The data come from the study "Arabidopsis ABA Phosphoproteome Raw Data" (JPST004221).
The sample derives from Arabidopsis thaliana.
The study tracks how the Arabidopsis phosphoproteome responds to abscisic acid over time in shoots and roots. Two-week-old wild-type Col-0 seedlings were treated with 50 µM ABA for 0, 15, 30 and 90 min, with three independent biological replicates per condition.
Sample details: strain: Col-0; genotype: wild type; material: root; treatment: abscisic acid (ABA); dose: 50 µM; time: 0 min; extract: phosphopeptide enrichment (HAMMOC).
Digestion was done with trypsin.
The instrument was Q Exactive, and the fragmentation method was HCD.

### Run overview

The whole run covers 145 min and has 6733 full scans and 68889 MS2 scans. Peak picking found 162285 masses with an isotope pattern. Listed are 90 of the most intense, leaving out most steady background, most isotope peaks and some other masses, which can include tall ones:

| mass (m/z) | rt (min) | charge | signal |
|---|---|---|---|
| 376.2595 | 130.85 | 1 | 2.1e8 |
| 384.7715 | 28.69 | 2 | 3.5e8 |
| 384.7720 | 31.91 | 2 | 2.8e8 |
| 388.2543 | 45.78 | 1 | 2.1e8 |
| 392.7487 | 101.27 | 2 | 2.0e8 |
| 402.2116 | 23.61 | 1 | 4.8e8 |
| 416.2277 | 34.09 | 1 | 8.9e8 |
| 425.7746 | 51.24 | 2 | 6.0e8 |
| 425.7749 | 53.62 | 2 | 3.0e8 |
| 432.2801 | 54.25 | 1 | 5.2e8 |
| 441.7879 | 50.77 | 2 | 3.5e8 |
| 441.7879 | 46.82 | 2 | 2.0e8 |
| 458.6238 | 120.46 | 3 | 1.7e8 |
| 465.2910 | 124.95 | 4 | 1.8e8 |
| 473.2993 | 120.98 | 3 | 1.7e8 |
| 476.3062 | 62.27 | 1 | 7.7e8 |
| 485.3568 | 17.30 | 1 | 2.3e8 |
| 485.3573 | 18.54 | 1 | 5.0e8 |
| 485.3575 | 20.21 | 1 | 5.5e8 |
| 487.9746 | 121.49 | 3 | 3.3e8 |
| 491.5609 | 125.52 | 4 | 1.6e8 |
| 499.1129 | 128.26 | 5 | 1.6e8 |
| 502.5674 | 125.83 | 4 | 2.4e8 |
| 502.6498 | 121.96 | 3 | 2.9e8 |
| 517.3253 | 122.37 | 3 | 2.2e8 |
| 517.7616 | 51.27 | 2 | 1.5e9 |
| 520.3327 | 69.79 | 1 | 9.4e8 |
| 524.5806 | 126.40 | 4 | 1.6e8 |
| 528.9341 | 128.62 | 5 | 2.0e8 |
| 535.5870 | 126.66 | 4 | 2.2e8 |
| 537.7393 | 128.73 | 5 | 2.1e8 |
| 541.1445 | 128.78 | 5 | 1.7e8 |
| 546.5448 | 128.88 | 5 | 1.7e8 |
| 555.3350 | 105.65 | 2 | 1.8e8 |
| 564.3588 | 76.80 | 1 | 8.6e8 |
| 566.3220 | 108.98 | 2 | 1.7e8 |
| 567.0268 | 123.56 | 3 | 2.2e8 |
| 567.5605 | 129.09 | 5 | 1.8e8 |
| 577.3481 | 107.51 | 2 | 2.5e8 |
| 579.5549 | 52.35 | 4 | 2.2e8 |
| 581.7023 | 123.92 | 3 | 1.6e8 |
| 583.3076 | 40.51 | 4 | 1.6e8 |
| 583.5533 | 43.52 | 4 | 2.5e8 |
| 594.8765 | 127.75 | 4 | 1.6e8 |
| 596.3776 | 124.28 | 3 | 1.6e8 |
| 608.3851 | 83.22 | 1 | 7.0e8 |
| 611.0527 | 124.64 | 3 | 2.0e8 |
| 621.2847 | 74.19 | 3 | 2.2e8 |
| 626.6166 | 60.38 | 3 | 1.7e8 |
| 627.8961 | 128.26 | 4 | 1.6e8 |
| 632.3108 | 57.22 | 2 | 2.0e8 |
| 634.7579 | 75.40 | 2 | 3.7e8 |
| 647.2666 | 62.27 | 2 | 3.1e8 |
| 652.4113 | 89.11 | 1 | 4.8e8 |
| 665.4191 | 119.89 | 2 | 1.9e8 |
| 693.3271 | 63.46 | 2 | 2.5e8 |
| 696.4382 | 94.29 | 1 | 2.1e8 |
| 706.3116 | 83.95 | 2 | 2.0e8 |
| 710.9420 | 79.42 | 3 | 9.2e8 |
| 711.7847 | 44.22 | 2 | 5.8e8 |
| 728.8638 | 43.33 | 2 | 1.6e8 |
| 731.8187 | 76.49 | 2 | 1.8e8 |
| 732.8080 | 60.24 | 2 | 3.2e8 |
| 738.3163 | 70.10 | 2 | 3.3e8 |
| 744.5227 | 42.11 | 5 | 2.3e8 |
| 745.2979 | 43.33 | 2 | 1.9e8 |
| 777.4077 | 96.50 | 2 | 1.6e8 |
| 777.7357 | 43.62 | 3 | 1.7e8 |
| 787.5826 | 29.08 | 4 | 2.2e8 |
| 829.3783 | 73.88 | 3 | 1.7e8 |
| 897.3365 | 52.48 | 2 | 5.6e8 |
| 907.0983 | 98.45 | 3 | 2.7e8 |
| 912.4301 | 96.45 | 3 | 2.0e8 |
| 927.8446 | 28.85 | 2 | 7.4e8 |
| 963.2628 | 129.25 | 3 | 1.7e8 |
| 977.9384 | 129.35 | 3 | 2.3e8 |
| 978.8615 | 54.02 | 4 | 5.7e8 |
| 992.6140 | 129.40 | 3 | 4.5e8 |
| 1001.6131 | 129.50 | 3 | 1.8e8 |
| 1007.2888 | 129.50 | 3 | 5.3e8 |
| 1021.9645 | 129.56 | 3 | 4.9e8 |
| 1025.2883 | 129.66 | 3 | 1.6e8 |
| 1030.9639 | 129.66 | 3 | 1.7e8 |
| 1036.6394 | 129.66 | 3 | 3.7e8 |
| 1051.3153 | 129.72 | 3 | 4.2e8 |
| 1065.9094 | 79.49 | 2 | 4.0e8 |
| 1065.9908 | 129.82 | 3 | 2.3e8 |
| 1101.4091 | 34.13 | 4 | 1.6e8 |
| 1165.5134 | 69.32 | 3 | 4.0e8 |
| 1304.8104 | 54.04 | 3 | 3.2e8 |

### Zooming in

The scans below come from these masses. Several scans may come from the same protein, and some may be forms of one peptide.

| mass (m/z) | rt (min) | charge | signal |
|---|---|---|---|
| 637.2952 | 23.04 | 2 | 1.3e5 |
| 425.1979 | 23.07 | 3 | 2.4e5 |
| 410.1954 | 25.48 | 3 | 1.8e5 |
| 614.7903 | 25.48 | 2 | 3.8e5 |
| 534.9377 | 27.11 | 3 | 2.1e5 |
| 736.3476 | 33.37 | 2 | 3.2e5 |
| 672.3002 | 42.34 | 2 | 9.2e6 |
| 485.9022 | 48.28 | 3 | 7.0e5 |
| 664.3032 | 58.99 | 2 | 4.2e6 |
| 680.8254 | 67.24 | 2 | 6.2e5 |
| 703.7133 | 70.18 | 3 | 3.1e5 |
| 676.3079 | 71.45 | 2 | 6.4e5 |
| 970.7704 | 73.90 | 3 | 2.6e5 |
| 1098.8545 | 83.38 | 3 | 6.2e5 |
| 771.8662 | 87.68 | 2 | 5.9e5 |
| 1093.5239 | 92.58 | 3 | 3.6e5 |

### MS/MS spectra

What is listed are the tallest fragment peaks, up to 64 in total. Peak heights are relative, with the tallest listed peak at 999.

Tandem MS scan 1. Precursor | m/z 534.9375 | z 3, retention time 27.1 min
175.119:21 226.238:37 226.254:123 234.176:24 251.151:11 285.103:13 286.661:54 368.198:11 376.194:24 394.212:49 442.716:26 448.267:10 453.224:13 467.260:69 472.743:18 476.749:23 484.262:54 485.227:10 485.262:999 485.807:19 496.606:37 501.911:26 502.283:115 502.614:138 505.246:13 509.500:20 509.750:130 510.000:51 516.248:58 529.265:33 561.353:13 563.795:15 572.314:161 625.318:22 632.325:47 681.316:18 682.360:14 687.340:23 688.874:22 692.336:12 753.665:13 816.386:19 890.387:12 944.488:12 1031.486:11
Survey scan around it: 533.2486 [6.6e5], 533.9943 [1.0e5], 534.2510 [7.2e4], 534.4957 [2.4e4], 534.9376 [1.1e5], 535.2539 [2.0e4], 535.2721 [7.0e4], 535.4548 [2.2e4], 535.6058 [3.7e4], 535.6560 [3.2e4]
Identified fragments:
175.119	y1
286.661	y5++
376.194	y3
394.212	b6++
448.267	b4-H3PO4
467.260	b8-H3PO4++
472.743	y8++
502.283	p-H3PO4+++
502.614	p-H3PO4+++ isotope
516.248	b8++
529.265	p-NH3+++
561.353	b5-H3PO4
563.795	y10-H3PO4++
572.314	y5
632.325	y11-H3PO4++
681.316	y11++
687.340	y6
688.874	y12-H3PO4++
816.386	y7
944.488	y8
1031.486	b8
Best hit: KLHS(ph)LKEDPVSNR (0.99)

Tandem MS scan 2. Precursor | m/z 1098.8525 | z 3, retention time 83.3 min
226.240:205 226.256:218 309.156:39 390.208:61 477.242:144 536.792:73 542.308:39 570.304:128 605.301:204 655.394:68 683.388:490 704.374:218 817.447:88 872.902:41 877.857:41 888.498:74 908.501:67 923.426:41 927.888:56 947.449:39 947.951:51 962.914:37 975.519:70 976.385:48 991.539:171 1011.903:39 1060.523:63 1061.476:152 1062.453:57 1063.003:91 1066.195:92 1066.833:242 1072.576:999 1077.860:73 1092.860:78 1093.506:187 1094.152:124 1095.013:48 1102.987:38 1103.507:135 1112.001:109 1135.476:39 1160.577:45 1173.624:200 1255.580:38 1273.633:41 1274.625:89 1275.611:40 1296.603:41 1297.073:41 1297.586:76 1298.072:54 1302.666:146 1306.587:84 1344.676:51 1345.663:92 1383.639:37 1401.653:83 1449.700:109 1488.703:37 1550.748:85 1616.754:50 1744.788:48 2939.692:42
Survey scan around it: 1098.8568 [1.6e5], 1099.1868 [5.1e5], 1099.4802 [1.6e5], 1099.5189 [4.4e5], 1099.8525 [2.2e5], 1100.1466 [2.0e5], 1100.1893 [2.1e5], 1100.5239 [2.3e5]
Identified fragments:
390.208	y3
477.242	y4
536.792	y10++
542.308	a5
570.304	b5
605.301	y5
655.394	a6
683.388	b6
704.374	y6
817.447	y7
872.902	b15++
888.498	y8
908.501	b8
923.426	b16++
947.449	y17++
947.951	b17-H3PO4++
975.519	y9
991.539	b9-H3PO4
1061.476	b18++
1063.003	b19-H3PO4++
1066.195	p-H3PO4+++
1072.576	y10
1092.860	p-H2O+++
1095.013	y20-NH3++
1102.987	b19-H2O++
1103.507	y20++
1112.001	b19++
1173.624	y11
1255.580	b11-H2O
1297.586	y23-H2O++
1298.072	y23-NH3++
1302.666	y12
1306.587	y23++
1383.639	b12-H2O
1401.653	b12
1449.700	y13
1488.703	b13
1550.748	y14
1616.754	b14
1744.788	b15
Best hit: GVLYHIPQT(ph)PSQSQQTM(ox)ETPSAIVQSSQR (0.98)

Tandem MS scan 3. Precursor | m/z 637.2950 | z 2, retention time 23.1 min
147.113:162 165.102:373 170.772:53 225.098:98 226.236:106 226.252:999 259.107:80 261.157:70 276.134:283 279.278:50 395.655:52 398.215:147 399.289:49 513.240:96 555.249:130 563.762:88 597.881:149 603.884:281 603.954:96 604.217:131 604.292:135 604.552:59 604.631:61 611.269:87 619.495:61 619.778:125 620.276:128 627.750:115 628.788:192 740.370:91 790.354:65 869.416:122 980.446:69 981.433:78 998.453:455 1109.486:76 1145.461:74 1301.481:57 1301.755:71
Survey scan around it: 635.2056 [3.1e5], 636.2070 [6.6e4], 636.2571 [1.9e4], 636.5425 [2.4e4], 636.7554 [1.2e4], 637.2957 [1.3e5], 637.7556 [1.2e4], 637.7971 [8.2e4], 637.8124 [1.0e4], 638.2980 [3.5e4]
Identified fragments:
147.113	y1
259.107	b2-NH3
261.157	y2
276.134	b2
398.215	y3
513.240	y4
555.249	y9-NH3++
563.762	y9++
628.788	p-NH3++
740.370	y6
869.416	y7
980.446	y8-H2O
981.433	y8-NH3
998.453	y8
Best hit: FQEENLDHNK (0.99)

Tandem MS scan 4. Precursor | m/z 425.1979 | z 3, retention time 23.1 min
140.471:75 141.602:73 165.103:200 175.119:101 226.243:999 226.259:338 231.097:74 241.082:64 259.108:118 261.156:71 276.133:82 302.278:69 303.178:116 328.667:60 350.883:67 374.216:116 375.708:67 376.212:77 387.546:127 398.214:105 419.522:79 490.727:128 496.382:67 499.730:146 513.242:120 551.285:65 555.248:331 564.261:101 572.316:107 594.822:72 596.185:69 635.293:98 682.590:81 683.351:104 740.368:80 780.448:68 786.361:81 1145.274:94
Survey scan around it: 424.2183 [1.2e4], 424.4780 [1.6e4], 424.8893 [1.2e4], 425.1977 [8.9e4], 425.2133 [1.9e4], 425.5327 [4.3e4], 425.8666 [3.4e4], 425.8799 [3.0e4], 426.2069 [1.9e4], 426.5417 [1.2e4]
The same neutral mass as scan 3, at another charge and at about the same time. The peaks in common include scan 3's b2, y2, y3, y4 and y6.
Identified fragments:
259.108	b2-NH3
261.156	y2
276.133	b2
398.214	y3
419.522	p-NH3+++
490.727	y8-H2O++
499.730	y8++
513.242	y4
555.248	y9-NH3++
740.368	y6
Best hit: FQEENLDHNK (0.99)

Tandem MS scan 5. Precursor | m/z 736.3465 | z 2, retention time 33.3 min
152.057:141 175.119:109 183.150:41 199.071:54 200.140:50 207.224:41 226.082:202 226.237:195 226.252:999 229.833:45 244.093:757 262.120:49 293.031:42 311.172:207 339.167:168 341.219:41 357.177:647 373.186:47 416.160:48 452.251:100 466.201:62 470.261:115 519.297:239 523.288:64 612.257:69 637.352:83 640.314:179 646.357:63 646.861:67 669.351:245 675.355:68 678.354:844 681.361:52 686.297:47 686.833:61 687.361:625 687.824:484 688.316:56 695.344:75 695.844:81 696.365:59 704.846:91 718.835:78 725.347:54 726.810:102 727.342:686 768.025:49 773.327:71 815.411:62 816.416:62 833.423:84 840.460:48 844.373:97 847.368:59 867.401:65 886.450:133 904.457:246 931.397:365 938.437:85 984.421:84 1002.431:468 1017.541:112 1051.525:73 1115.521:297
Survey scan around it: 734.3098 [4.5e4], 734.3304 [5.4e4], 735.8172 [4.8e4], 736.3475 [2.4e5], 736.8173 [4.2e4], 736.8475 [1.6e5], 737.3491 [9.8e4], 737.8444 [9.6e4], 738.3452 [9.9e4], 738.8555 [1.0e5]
Identified fragments:
226.082	b2-H2O
244.093	b2
339.167	b3-H2O
341.219	internal-NII
357.177	b3
452.251	b4-H2O
466.201	y8++
470.261	b4
519.297	y4
523.288	b5-H2O
675.355	y6-H3PO4
681.361	b7-H2O
686.297	y5
687.361	p-H3PO4++
727.342	p-H2O++
773.327	y6
833.423	y8-H3PO4
867.401	y8-CH4SO
904.457	y9-H3PO4
931.397	y8
938.437	y9-CH4SO
984.421	y9-H2O
1002.431	y9
1017.541	y10-H3PO4
1051.525	y10-CH4SO
1115.521	y10
Best hit: ENIIASASS(ph)PM(ox)KK (0.95)

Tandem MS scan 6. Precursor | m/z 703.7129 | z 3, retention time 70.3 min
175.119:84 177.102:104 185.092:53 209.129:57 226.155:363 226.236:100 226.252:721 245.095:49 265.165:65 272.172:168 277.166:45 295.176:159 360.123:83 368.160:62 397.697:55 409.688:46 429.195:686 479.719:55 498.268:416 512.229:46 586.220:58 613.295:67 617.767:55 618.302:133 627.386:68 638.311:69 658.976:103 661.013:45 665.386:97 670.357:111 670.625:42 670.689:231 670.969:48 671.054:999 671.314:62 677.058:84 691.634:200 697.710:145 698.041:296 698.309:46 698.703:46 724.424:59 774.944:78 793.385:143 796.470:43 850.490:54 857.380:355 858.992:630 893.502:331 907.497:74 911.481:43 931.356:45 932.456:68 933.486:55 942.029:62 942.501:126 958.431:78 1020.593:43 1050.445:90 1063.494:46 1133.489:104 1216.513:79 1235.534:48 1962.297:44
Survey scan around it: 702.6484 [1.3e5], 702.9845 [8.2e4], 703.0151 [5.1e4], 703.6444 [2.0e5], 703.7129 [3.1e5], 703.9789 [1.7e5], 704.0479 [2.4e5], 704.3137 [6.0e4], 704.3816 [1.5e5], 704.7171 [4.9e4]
Identified fragments:
175.119	y1
209.129	b2-NH3
226.155	b2
295.176	b3-H3PO4
661.013	y18+++
671.054	p-H3PO4+++
697.710	p-H2O+++
698.041	p-NH3+++
724.424	y13++
774.944	y14++
850.490	y16-NH3++
858.992	y16++
893.502	y17-H3PO4++
911.481	b17++
933.486	y17-H2O++
942.029	y18-H3PO4++
942.501	y17++
1020.593	y9
Best hit: KPS(ph)PATAVTRPQPPELALR (0.90)

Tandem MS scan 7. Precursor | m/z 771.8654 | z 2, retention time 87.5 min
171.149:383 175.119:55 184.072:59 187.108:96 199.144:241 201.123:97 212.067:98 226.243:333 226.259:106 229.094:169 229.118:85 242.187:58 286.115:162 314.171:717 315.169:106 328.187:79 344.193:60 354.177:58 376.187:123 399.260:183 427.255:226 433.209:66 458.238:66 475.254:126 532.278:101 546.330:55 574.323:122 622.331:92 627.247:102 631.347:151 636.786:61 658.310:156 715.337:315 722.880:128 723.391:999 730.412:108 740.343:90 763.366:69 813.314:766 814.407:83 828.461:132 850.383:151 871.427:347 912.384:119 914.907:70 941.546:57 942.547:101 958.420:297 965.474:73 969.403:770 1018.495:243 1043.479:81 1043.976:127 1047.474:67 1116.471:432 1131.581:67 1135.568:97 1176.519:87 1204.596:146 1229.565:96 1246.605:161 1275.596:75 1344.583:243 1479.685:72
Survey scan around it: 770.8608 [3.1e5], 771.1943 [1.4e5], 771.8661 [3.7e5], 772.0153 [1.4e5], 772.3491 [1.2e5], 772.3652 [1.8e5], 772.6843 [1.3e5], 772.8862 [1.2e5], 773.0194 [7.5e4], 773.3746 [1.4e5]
Identified fragments:
171.149	a2
199.144	b2
201.123	internal-DL-CO
229.118	internal-DL
314.171	b3
328.187	internal-VDL
344.193	y3-H3PO4
376.187	internal-DLF
399.260	a4
427.255	b4
433.209	internal-DLFG
458.238	y4-H3PO4
475.254	internal-VDLF
546.330	a5
574.323	b5
627.247	y5
631.347	b6
658.310	y6-H3PO4
715.337	y7-H3PO4
722.880	p-H3PO4++
730.412	b7
813.314	y7
814.407	y8-H3PO4
871.427	y9-H3PO4
912.384	y8
969.403	y9
1018.495	y10-H3PO4
1116.471	y10
1131.581	y11-H3PO4
1229.565	y11
1246.605	y12-H3PO4
1344.583	y12
Best hit: VVDLFGVGEANS(ph)QK (0.99)

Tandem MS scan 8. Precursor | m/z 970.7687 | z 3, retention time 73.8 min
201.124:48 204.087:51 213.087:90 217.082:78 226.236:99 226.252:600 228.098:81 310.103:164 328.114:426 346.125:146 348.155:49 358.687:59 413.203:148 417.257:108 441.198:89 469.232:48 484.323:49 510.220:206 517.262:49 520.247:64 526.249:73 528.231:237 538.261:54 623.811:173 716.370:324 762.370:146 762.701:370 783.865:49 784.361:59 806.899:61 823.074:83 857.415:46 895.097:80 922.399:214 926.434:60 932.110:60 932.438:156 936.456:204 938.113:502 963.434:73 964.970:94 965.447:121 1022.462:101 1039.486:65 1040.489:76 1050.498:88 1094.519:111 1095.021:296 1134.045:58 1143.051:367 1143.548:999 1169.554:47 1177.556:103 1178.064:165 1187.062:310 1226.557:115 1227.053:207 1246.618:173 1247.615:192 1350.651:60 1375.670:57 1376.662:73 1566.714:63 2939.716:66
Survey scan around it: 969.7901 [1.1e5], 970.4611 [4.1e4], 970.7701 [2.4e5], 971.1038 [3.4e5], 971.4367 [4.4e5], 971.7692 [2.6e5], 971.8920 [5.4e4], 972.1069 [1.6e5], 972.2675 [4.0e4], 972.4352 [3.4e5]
Identified fragments:
213.087	b2-H2O
328.114	b3-H2O
346.125	b3
348.155	internal-PYS
358.687	y6++
417.257	y3
441.198	b4-H2O
528.231	b5-H3PO4
623.811	y11++
716.370	y6
783.865	b14-H3PO4++
784.361	b14-H3PO4++ isotope
922.399	b16-NH3++
936.456	y8
938.113	p-H3PO4+++
1050.498	y9
1094.519	y19++
1134.045	y20-H2O++
1143.051	y20++
1177.556	y21-H3PO4++
1178.064	y21-H3PO4++ isotope
1226.557	y21++
1227.053	y21++ isotope
1246.618	y11
1247.615	y11 isotope
1375.670	y12
1376.662	y12 isotope
1566.714	b14-H3PO4
Best hit: (ac)-STDIS(ph)PPYSQTHVEPVNGYPSDNKR (0.90)

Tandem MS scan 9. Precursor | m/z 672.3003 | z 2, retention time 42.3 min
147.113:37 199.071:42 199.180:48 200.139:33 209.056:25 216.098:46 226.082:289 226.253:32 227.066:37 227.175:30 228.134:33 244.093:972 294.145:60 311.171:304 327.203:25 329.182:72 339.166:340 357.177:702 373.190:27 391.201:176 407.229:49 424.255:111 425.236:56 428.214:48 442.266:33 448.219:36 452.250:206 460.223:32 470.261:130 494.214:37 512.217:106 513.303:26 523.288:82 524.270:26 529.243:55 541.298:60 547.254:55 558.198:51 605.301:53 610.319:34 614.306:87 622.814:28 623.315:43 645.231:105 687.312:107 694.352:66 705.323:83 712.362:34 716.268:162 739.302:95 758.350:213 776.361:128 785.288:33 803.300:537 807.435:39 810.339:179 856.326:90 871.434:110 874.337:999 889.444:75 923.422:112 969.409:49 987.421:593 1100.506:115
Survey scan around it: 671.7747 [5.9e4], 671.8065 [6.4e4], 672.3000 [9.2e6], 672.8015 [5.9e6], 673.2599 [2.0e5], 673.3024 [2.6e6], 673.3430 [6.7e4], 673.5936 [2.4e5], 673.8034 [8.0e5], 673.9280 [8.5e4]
Relative to scan 5, this peptide measures about 128.09 Da lighter. The peaks in common include that scan's b2, b3 and b4. Moved by the same mass: that scan's y4 to 391.201 (y3 here), y5 to 558.198 (y4 here), y6 to 645.231 (y5 here), y8 to 803.300 (y7 here), y9 to 874.337 (y8 here).
Identified fragments:
147.113	y1
199.180	internal-II-CO
200.139	internal-NI-CO
216.098	a2
226.082	b2-H2O
227.066	b2-NH3
227.175	internal-II
228.134	internal-NI
244.093	b2
294.145	y2
327.203	y3-CH4SO
329.182	a3
339.166	b3-H2O
357.177	b3
373.190	y3-H2O
391.201	y3
442.266	a4
452.250	b4-H2O
460.223	y4-H3PO4
470.261	b4
494.214	y9++
513.303	a5
523.288	b5-H2O
524.270	b5-NH3
541.298	b5
547.254	y5-H3PO4
558.198	y4
610.319	b6-H2O
623.315	p-H3PO4++
645.231	y5
705.323	y7-H3PO4
716.268	y6
739.302	y7-CH4SO
776.361	y8-H3PO4
785.288	y7-H2O
803.300	y7
810.339	y8-CH4SO
856.326	y8-H2O
874.337	y8
889.444	y9-H3PO4
923.422	y9-CH4SO
969.409	y9-H2O
987.421	y9
1100.506	y10
Best hit: ENIIASASS(ph)PM(ox)K (0.98)

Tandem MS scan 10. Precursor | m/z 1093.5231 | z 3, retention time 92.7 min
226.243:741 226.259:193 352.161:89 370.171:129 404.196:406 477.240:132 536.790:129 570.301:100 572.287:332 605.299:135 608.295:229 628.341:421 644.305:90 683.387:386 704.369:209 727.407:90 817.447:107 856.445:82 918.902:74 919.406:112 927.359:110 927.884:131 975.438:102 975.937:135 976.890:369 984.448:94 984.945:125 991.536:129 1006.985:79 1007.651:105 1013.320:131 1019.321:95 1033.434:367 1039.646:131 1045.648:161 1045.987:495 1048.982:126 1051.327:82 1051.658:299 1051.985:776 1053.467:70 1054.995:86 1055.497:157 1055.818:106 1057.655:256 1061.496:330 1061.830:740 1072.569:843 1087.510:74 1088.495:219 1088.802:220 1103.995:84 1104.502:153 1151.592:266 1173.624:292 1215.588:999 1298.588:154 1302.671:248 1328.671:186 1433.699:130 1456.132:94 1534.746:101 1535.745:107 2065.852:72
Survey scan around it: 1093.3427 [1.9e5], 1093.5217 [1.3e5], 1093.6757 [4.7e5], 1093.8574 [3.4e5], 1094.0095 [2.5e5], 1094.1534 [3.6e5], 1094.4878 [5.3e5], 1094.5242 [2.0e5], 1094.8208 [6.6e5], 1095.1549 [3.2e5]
Relative to scan 2, the neutral mass is about 15.99 Da lighter. Recurring here: that scan's y4, y5, y6, y7, y10, y10++, y11 and y12. Shifted by that mass, divided by the ion's charge: that scan's b18++ to 1053.467, b19++ to 1103.995, y13 to 1433.699, y14 to 1534.746, y23++ to 1298.588.
Identified fragments:
477.240	y4
536.790	y10++
570.301	b5
605.299	y5
683.387	b6
704.369	y6
817.447	y7
991.536	b9-H3PO4
1053.467	b18++
1054.995	b19-H3PO4++
1055.497	b19-H3PO4++ isotope
1072.569	y10
1087.510	p-H2O+++
1103.995	b19++
1104.502	b19++ isotope
1173.624	y11
1298.588	y23++
1302.671	y12
1433.699	y13
1534.746	y14
1535.745	y14 isotope
Best hit: GVLYHIPQT(ph)PSQSQQTMETPSAIVQSSQR (0.65) / GVLYHIPQTPS(ph)QSQQTMETPSAIVQSSQR (0.10) / GVLYHIPQTPSQS(ph)QQTMETPSAIVQSSQR (0.10)
These differ only in where the modification sits.

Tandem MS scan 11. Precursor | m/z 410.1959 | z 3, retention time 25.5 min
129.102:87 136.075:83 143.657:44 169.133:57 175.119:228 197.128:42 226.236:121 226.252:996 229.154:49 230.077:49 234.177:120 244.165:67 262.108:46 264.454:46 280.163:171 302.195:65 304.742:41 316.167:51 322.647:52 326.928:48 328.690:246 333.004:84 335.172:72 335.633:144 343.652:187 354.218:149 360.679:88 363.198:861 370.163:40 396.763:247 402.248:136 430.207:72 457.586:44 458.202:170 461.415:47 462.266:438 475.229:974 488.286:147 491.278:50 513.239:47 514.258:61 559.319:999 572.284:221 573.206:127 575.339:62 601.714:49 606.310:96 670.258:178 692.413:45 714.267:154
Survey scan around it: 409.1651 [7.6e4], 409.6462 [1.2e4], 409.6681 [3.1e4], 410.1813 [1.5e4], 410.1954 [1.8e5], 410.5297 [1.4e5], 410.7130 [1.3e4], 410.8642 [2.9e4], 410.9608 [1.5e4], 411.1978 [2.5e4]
Identified fragments:
136.075	immonium Y
169.133	internal-PV-CO
175.119	y1
197.128	internal-PV
280.163	y5++
328.690	y6++
335.172	b6-H3PO4++
335.633	b5++
363.198	y3
462.266	y4
475.229	b4-H3PO4
559.319	y5
572.284	b5-H3PO4
573.206	b4
670.258	b5
Best hit: KNS(ph)YPPVSTR (0.98)

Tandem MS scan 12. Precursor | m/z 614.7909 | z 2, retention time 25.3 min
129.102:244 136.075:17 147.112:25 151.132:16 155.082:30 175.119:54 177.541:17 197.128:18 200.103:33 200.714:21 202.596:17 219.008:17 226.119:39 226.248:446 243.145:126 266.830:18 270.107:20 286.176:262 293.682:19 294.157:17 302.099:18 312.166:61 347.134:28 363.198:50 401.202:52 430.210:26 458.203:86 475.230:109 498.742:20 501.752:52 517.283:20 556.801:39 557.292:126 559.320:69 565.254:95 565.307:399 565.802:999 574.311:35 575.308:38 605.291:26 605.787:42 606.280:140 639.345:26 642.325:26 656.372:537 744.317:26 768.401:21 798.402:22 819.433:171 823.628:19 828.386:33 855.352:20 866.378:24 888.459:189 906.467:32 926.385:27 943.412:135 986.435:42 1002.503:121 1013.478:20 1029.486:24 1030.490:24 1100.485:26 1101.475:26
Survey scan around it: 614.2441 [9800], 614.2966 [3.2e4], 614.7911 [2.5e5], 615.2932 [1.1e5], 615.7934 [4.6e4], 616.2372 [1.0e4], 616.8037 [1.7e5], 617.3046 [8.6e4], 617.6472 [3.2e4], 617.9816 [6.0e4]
The same neutral mass as scan 11, in a different charge state and at about the same time. Recurring here: that scan's y1, y3 and y5.
Identified fragments:
136.075	immonium Y
175.119	y1
197.128	internal-PV
226.119	b2-NH3
243.145	b2
312.166	b3-H3PO4
363.198	y3
475.230	b4-H3PO4
501.752	y9-H3PO4++
559.320	y5
565.802	p-H3PO4++
605.787	p-H2O++
606.280	p-NH3++
639.345	y6-NH3
656.372	y6
768.401	b7-H3PO4
819.433	y7
866.378	b7
888.459	y8-H3PO4
986.435	y8
1002.503	y9-H3PO4
1100.485	y9
Best hit: KNS(ph)YPPVSTR (0.99)

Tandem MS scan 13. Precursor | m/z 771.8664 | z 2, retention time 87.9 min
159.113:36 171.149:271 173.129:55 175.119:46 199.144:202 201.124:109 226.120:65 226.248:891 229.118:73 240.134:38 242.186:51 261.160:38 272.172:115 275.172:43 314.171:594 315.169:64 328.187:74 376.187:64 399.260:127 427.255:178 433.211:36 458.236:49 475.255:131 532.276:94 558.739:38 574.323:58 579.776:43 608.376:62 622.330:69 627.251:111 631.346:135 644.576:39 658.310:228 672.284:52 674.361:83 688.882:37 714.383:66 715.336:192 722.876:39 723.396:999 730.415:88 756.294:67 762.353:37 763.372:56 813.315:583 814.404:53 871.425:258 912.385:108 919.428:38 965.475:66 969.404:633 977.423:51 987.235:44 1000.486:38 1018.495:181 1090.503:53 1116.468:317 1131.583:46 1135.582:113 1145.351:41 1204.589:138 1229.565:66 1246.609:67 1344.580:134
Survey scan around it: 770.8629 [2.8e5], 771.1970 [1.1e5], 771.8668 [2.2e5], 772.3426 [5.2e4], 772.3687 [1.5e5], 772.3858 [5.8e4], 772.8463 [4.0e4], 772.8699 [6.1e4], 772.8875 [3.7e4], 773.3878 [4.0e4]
Same precursor as scan 7 and at about the same time. Shared peaks include that scan's b7, y5, y7, y8, y9, y10, y11 and y12.
Identified fragments:
171.149	a2
199.144	b2
201.124	internal-DL-CO
229.118	internal-DL
261.160	internal-LF
275.172	y2
314.171	b3
328.187	internal-VDL
376.187	internal-DLF
399.260	a4
427.255	b4
433.211	internal-DLFG
458.236	y4-H3PO4
475.255	internal-VDLF
558.739	y10++
574.323	b5
627.251	y5
631.346	b6
658.310	y6-H3PO4
715.336	y7-H3PO4
722.876	p-H3PO4++
730.415	b7
756.294	y6
813.315	y7
814.404	y8-H3PO4
871.425	y9-H3PO4
912.385	y8
969.404	y9
1018.495	y10-H3PO4
1116.468	y10
1131.583	y11-H3PO4
1229.565	y11
1246.609	y12-H3PO4
1344.580	y12
Best hit: VVDLFGVGEANS(ph)QK (0.99)

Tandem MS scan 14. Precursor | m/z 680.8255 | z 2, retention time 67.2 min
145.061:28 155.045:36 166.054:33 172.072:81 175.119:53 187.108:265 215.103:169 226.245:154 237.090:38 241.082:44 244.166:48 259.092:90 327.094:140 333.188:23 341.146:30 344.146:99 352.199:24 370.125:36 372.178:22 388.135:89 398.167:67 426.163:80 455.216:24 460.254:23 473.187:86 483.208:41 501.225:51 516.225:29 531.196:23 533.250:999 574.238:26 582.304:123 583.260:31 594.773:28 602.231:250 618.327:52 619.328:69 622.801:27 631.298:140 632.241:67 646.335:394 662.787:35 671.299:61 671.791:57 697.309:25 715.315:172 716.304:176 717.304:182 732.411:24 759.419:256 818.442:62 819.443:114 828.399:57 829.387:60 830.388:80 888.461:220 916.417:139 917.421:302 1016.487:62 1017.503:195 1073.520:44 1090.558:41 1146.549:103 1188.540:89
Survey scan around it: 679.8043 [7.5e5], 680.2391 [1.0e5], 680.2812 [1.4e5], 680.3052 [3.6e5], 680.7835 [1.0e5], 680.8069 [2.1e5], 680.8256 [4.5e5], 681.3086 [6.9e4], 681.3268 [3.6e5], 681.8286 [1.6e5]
Identified fragments:
175.119	y1
187.108	a2
215.103	b2
241.082	internal-EE-H2O
259.092	internal-EE
344.146	b3
370.125	internal-EEE-H2O
372.178	internal-EEI
388.135	internal-EEE
473.187	b4
516.225	y4-NH3
533.250	y4
574.238	a5
602.231	b5
646.335	y5
697.309	b6-H2O
715.315	b6
759.419	y6
828.399	b7
888.461	y7
1017.503	y8
1146.549	y9
Best hit: DVEEEIIPTC(cam)R (0.99)

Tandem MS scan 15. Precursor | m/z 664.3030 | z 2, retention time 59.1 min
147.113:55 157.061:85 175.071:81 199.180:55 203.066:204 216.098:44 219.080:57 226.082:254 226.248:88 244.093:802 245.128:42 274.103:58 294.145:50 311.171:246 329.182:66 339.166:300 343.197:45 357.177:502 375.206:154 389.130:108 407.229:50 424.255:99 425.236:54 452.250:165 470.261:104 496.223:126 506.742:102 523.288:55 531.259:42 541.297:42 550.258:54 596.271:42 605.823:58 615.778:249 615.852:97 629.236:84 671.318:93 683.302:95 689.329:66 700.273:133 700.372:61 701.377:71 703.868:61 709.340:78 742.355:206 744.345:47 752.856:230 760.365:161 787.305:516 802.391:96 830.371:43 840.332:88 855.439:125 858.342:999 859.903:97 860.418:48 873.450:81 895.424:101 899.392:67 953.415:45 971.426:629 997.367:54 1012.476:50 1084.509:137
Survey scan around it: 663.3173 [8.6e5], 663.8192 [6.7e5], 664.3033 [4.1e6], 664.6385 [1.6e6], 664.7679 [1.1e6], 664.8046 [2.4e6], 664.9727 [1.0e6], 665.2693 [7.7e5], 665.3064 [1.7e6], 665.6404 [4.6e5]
Compared with scan 9, this peptide measures about 15.99 Da lighter. Shared peaks include scan 9's b2, b3, b4, b5 and y1. Moved by the same mass: scan 9's y3 to 375.206, y5 to 629.236, y6 to 700.273, y7 to 787.305, y8 to 858.342.
Identified fragments:
147.113	y1
216.098	a2
226.082	b2-H2O
244.093	b2
329.182	a3
339.166	b3-H2O
343.197	internal-IASA
357.177	b3
375.206	y3
452.250	b4-H2O
470.261	b4
523.288	b5-H2O
531.259	y5-H3PO4
541.297	b5
629.236	y5
689.329	y7-H3PO4
700.273	y6
760.365	y8-H3PO4
787.305	y7
840.332	y8-H2O
858.342	y8
873.450	y9-H3PO4
971.426	y9
1084.509	y10
Best hit: ENIIASASS(ph)PMK (0.80) / ENIIASAS(ph)SPMK (0.20)
These differ only in where the modification sits.

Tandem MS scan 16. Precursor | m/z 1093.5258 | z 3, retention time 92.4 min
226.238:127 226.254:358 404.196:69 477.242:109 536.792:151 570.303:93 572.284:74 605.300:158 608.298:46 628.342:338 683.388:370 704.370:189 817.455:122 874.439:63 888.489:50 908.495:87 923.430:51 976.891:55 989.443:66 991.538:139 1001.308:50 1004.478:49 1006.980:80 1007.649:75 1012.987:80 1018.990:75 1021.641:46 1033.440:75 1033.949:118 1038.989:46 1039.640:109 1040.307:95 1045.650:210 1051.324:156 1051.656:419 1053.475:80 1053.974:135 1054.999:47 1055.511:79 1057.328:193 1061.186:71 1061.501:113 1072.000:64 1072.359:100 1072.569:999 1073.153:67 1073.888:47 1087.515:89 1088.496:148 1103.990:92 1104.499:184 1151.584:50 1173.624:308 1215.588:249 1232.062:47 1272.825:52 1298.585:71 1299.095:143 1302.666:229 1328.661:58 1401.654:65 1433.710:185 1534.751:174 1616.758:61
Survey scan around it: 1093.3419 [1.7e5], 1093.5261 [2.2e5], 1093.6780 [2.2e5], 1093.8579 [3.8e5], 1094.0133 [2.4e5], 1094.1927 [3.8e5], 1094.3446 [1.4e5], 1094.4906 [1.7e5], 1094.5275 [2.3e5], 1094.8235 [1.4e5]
Compared with scan 2, this peptide measures about 15.98 Da lighter. Recurring here: scan 2's y5, y6, y7, y8, y10, y10++, y11 and y12. Moved by the same mass, divided by the ion's charge: that scan's b18++ to 1053.475, b19++ to 1103.990, y13 to 1433.710, y14 to 1534.751, y23++ to 1298.585.
Identified fragments:
477.242	y4
536.792	y10++
570.303	b5
605.300	y5
683.388	b6
704.370	y6
817.455	y7
874.439	b16-H3PO4++
888.489	y8
908.495	b8
923.430	b16++
991.538	b9-H3PO4
1004.478	b18-H3PO4++
1053.475	b18++
1053.974	b18++ isotope
1054.999	b19-H3PO4++
1072.569	y10
1087.515	p-H2O+++
1103.990	b19++
1104.499	b19++ isotope
1173.624	y11
1298.585	y23++
1299.095	y23++ isotope
1302.666	y12
1401.654	b12
1433.710	y13
1534.751	y14
1616.758	b14
Best hit: GVLYHIPQT(ph)PSQSQQTMETPSAIVQSSQR (0.85) / GVLYHIPQTPS(ph)QSQQTMETPSAIVQSSQR (0.10)
These differ only in where the modification sits.

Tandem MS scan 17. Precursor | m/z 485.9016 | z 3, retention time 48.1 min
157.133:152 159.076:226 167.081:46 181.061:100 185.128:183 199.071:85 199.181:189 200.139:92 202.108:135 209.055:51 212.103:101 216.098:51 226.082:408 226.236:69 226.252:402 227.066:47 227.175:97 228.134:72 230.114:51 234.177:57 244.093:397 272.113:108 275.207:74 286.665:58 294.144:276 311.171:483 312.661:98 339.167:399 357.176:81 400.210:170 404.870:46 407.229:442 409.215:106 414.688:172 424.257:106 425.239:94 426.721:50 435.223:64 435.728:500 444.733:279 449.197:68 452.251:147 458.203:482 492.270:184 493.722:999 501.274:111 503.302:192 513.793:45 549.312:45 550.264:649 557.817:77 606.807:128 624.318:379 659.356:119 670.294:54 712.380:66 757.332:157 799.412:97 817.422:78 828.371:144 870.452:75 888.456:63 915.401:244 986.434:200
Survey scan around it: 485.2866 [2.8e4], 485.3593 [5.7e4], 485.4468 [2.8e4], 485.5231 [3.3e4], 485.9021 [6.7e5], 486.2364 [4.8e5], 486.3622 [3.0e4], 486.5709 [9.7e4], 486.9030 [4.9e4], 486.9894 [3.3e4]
Relative to scan 5, this peptide measures about 16.00 Da lighter. Recurring here: scan 5's b2 and b3. Shifted by that mass, divided by the ion's charge: scan 5's y4 to 503.302, y5 to 670.294, y6 to 757.332, y8 to 915.401, y8++ to 458.203.
Identified fragments:
157.133	internal-IA-CO
159.076	internal-AS
185.128	internal-IA
199.181	internal-II-CO
200.139	internal-NI-CO
212.103	internal-ASA-H2O
216.098	a2
226.082	b2-H2O
227.066	b2-NH3
227.175	internal-II
228.134	internal-NI
230.114	internal-ASA
244.093	b2
275.207	y2
286.665	y5-H3PO4++
339.167	b3-H2O
357.176	b3
404.870	y11+++
409.215	y8-H3PO4++
414.688	y7++
444.733	y9-H3PO4++
449.197	y8-H2O++
452.251	b4-H2O
458.203	y8++
493.722	y9++
501.274	y10-H3PO4++
503.302	y4
550.264	y10++
557.817	y11-H3PO4++
606.807	y11++
659.356	y6-H3PO4
670.294	y5
757.332	y6
817.422	y8-H3PO4
828.371	y7
888.456	y9-H3PO4
915.401	y8
986.434	y9
Best hit: ENIIASASS(ph)PMKK (0.95)

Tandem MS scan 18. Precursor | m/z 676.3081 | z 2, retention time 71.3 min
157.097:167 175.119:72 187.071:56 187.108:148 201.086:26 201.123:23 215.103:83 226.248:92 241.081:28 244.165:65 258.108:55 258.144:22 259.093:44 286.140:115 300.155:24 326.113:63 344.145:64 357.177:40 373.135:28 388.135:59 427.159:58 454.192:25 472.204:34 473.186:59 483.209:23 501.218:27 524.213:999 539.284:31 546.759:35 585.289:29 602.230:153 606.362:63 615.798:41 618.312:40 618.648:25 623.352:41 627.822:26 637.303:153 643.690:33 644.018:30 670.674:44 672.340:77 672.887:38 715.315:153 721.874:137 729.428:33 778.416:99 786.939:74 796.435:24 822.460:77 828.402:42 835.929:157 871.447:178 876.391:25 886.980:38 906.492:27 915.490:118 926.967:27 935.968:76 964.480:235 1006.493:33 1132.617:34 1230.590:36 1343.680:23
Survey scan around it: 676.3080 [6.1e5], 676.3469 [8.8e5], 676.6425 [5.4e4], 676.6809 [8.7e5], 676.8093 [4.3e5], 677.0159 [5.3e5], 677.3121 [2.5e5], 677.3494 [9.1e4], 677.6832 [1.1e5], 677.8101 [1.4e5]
Against scan 14, this peptide measures about 9.03 Da lighter. Shared peaks include scan 14's b2, b3, b4, b5, b6, b7 and y1. Moved by the same mass: scan 14's y4 to 524.213, y5 to 637.303.
Identified fragments:
175.119	y1
187.108	a2
215.103	b2
241.081	internal-EE-H2O
259.093	internal-EE
326.113	y2
344.145	b3
388.135	internal-EEE
427.159	y3
473.186	b4
501.218	internal-EEEI
524.213	y4
602.230	b5
637.303	y5
715.315	b6
828.402	b7
Best hit: DVEEEIIPTC(triox)R (0.90)

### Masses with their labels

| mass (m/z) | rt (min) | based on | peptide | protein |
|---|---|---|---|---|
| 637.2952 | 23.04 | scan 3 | FQEENLDHNK | At1g60710 |
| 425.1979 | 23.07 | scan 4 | FQEENLDHNK | At1g60710 |
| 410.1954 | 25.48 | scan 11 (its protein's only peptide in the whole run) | KNS(ph)YPPVSTR | PCRK1 (rests on one peptide) |
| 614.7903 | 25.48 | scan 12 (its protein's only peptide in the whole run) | KNS(ph)YPPVSTR | PCRK1 (rests on one peptide) |
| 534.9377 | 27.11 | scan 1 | KLHS(ph)LKEDPVSNR | hypothetical protein (A0A7G2ENQ0) |
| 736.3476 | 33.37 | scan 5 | ENIIASASS(ph)PM(ox)KK | UBA2 |
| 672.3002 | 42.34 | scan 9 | ENIIASASS(ph)PM(ox)K | UBA2 |
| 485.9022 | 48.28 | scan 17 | ENIIASASS(ph)PMKK | UBA2 |
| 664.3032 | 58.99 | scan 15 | ENIIASASS(ph)PMK (site uncertain) | UBA2 |
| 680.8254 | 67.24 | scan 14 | DVEEEIIPTC(cam)R | At1g60710 |
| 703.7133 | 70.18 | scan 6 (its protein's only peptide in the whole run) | KPS(ph)PATAVTRPQPPELALR | DOF5.3 (rests on one peptide) |
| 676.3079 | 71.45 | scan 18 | DVEEEIIPTC(triox)R | At1g60710 |
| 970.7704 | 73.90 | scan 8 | (ac)-STDIS(ph)PPYSQTHVEPVNGYPSDNKR | hypothetical protein (A0A7G2ENQ0) |
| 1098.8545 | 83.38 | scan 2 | GVLYHIPQT(ph)PSQSQQTM(ox)ETPSAIVQSSQR | hypothetical protein (A0A7G2ENQ0) |
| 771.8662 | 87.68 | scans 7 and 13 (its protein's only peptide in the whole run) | VVDLFGVGEANS(ph)QK | DSPTP1B (rests on one peptide) |
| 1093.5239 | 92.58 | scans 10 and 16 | GVLYHIPQT(ph)PSQSQQTMETPSAIVQSSQR (site uncertain) | hypothetical protein (A0A7G2ENQ0) |

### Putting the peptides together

- Scans 1, 2, 8, 10 and 16: 3 peptides of hypothetical protein (AT9943_LOCUS10908, A0A7G2ENQ0). These scans cover residues 373-385, 401-425 and 593-621 of its 718 residues.
- Scans 3, 4, 14 and 18: 2 peptides of Probable aldo-keto reductase 4 (At1g60710, Q93ZN2). These scans cover residues 189-199 and 238-247 of its 345 residues.
- Scans 5, 9, 15 and 17: 2 peptides of Ubiquitin-activating enzyme E1 2 (UBA2, P92974). These scans cover residues 8-20 of its 1077 residues.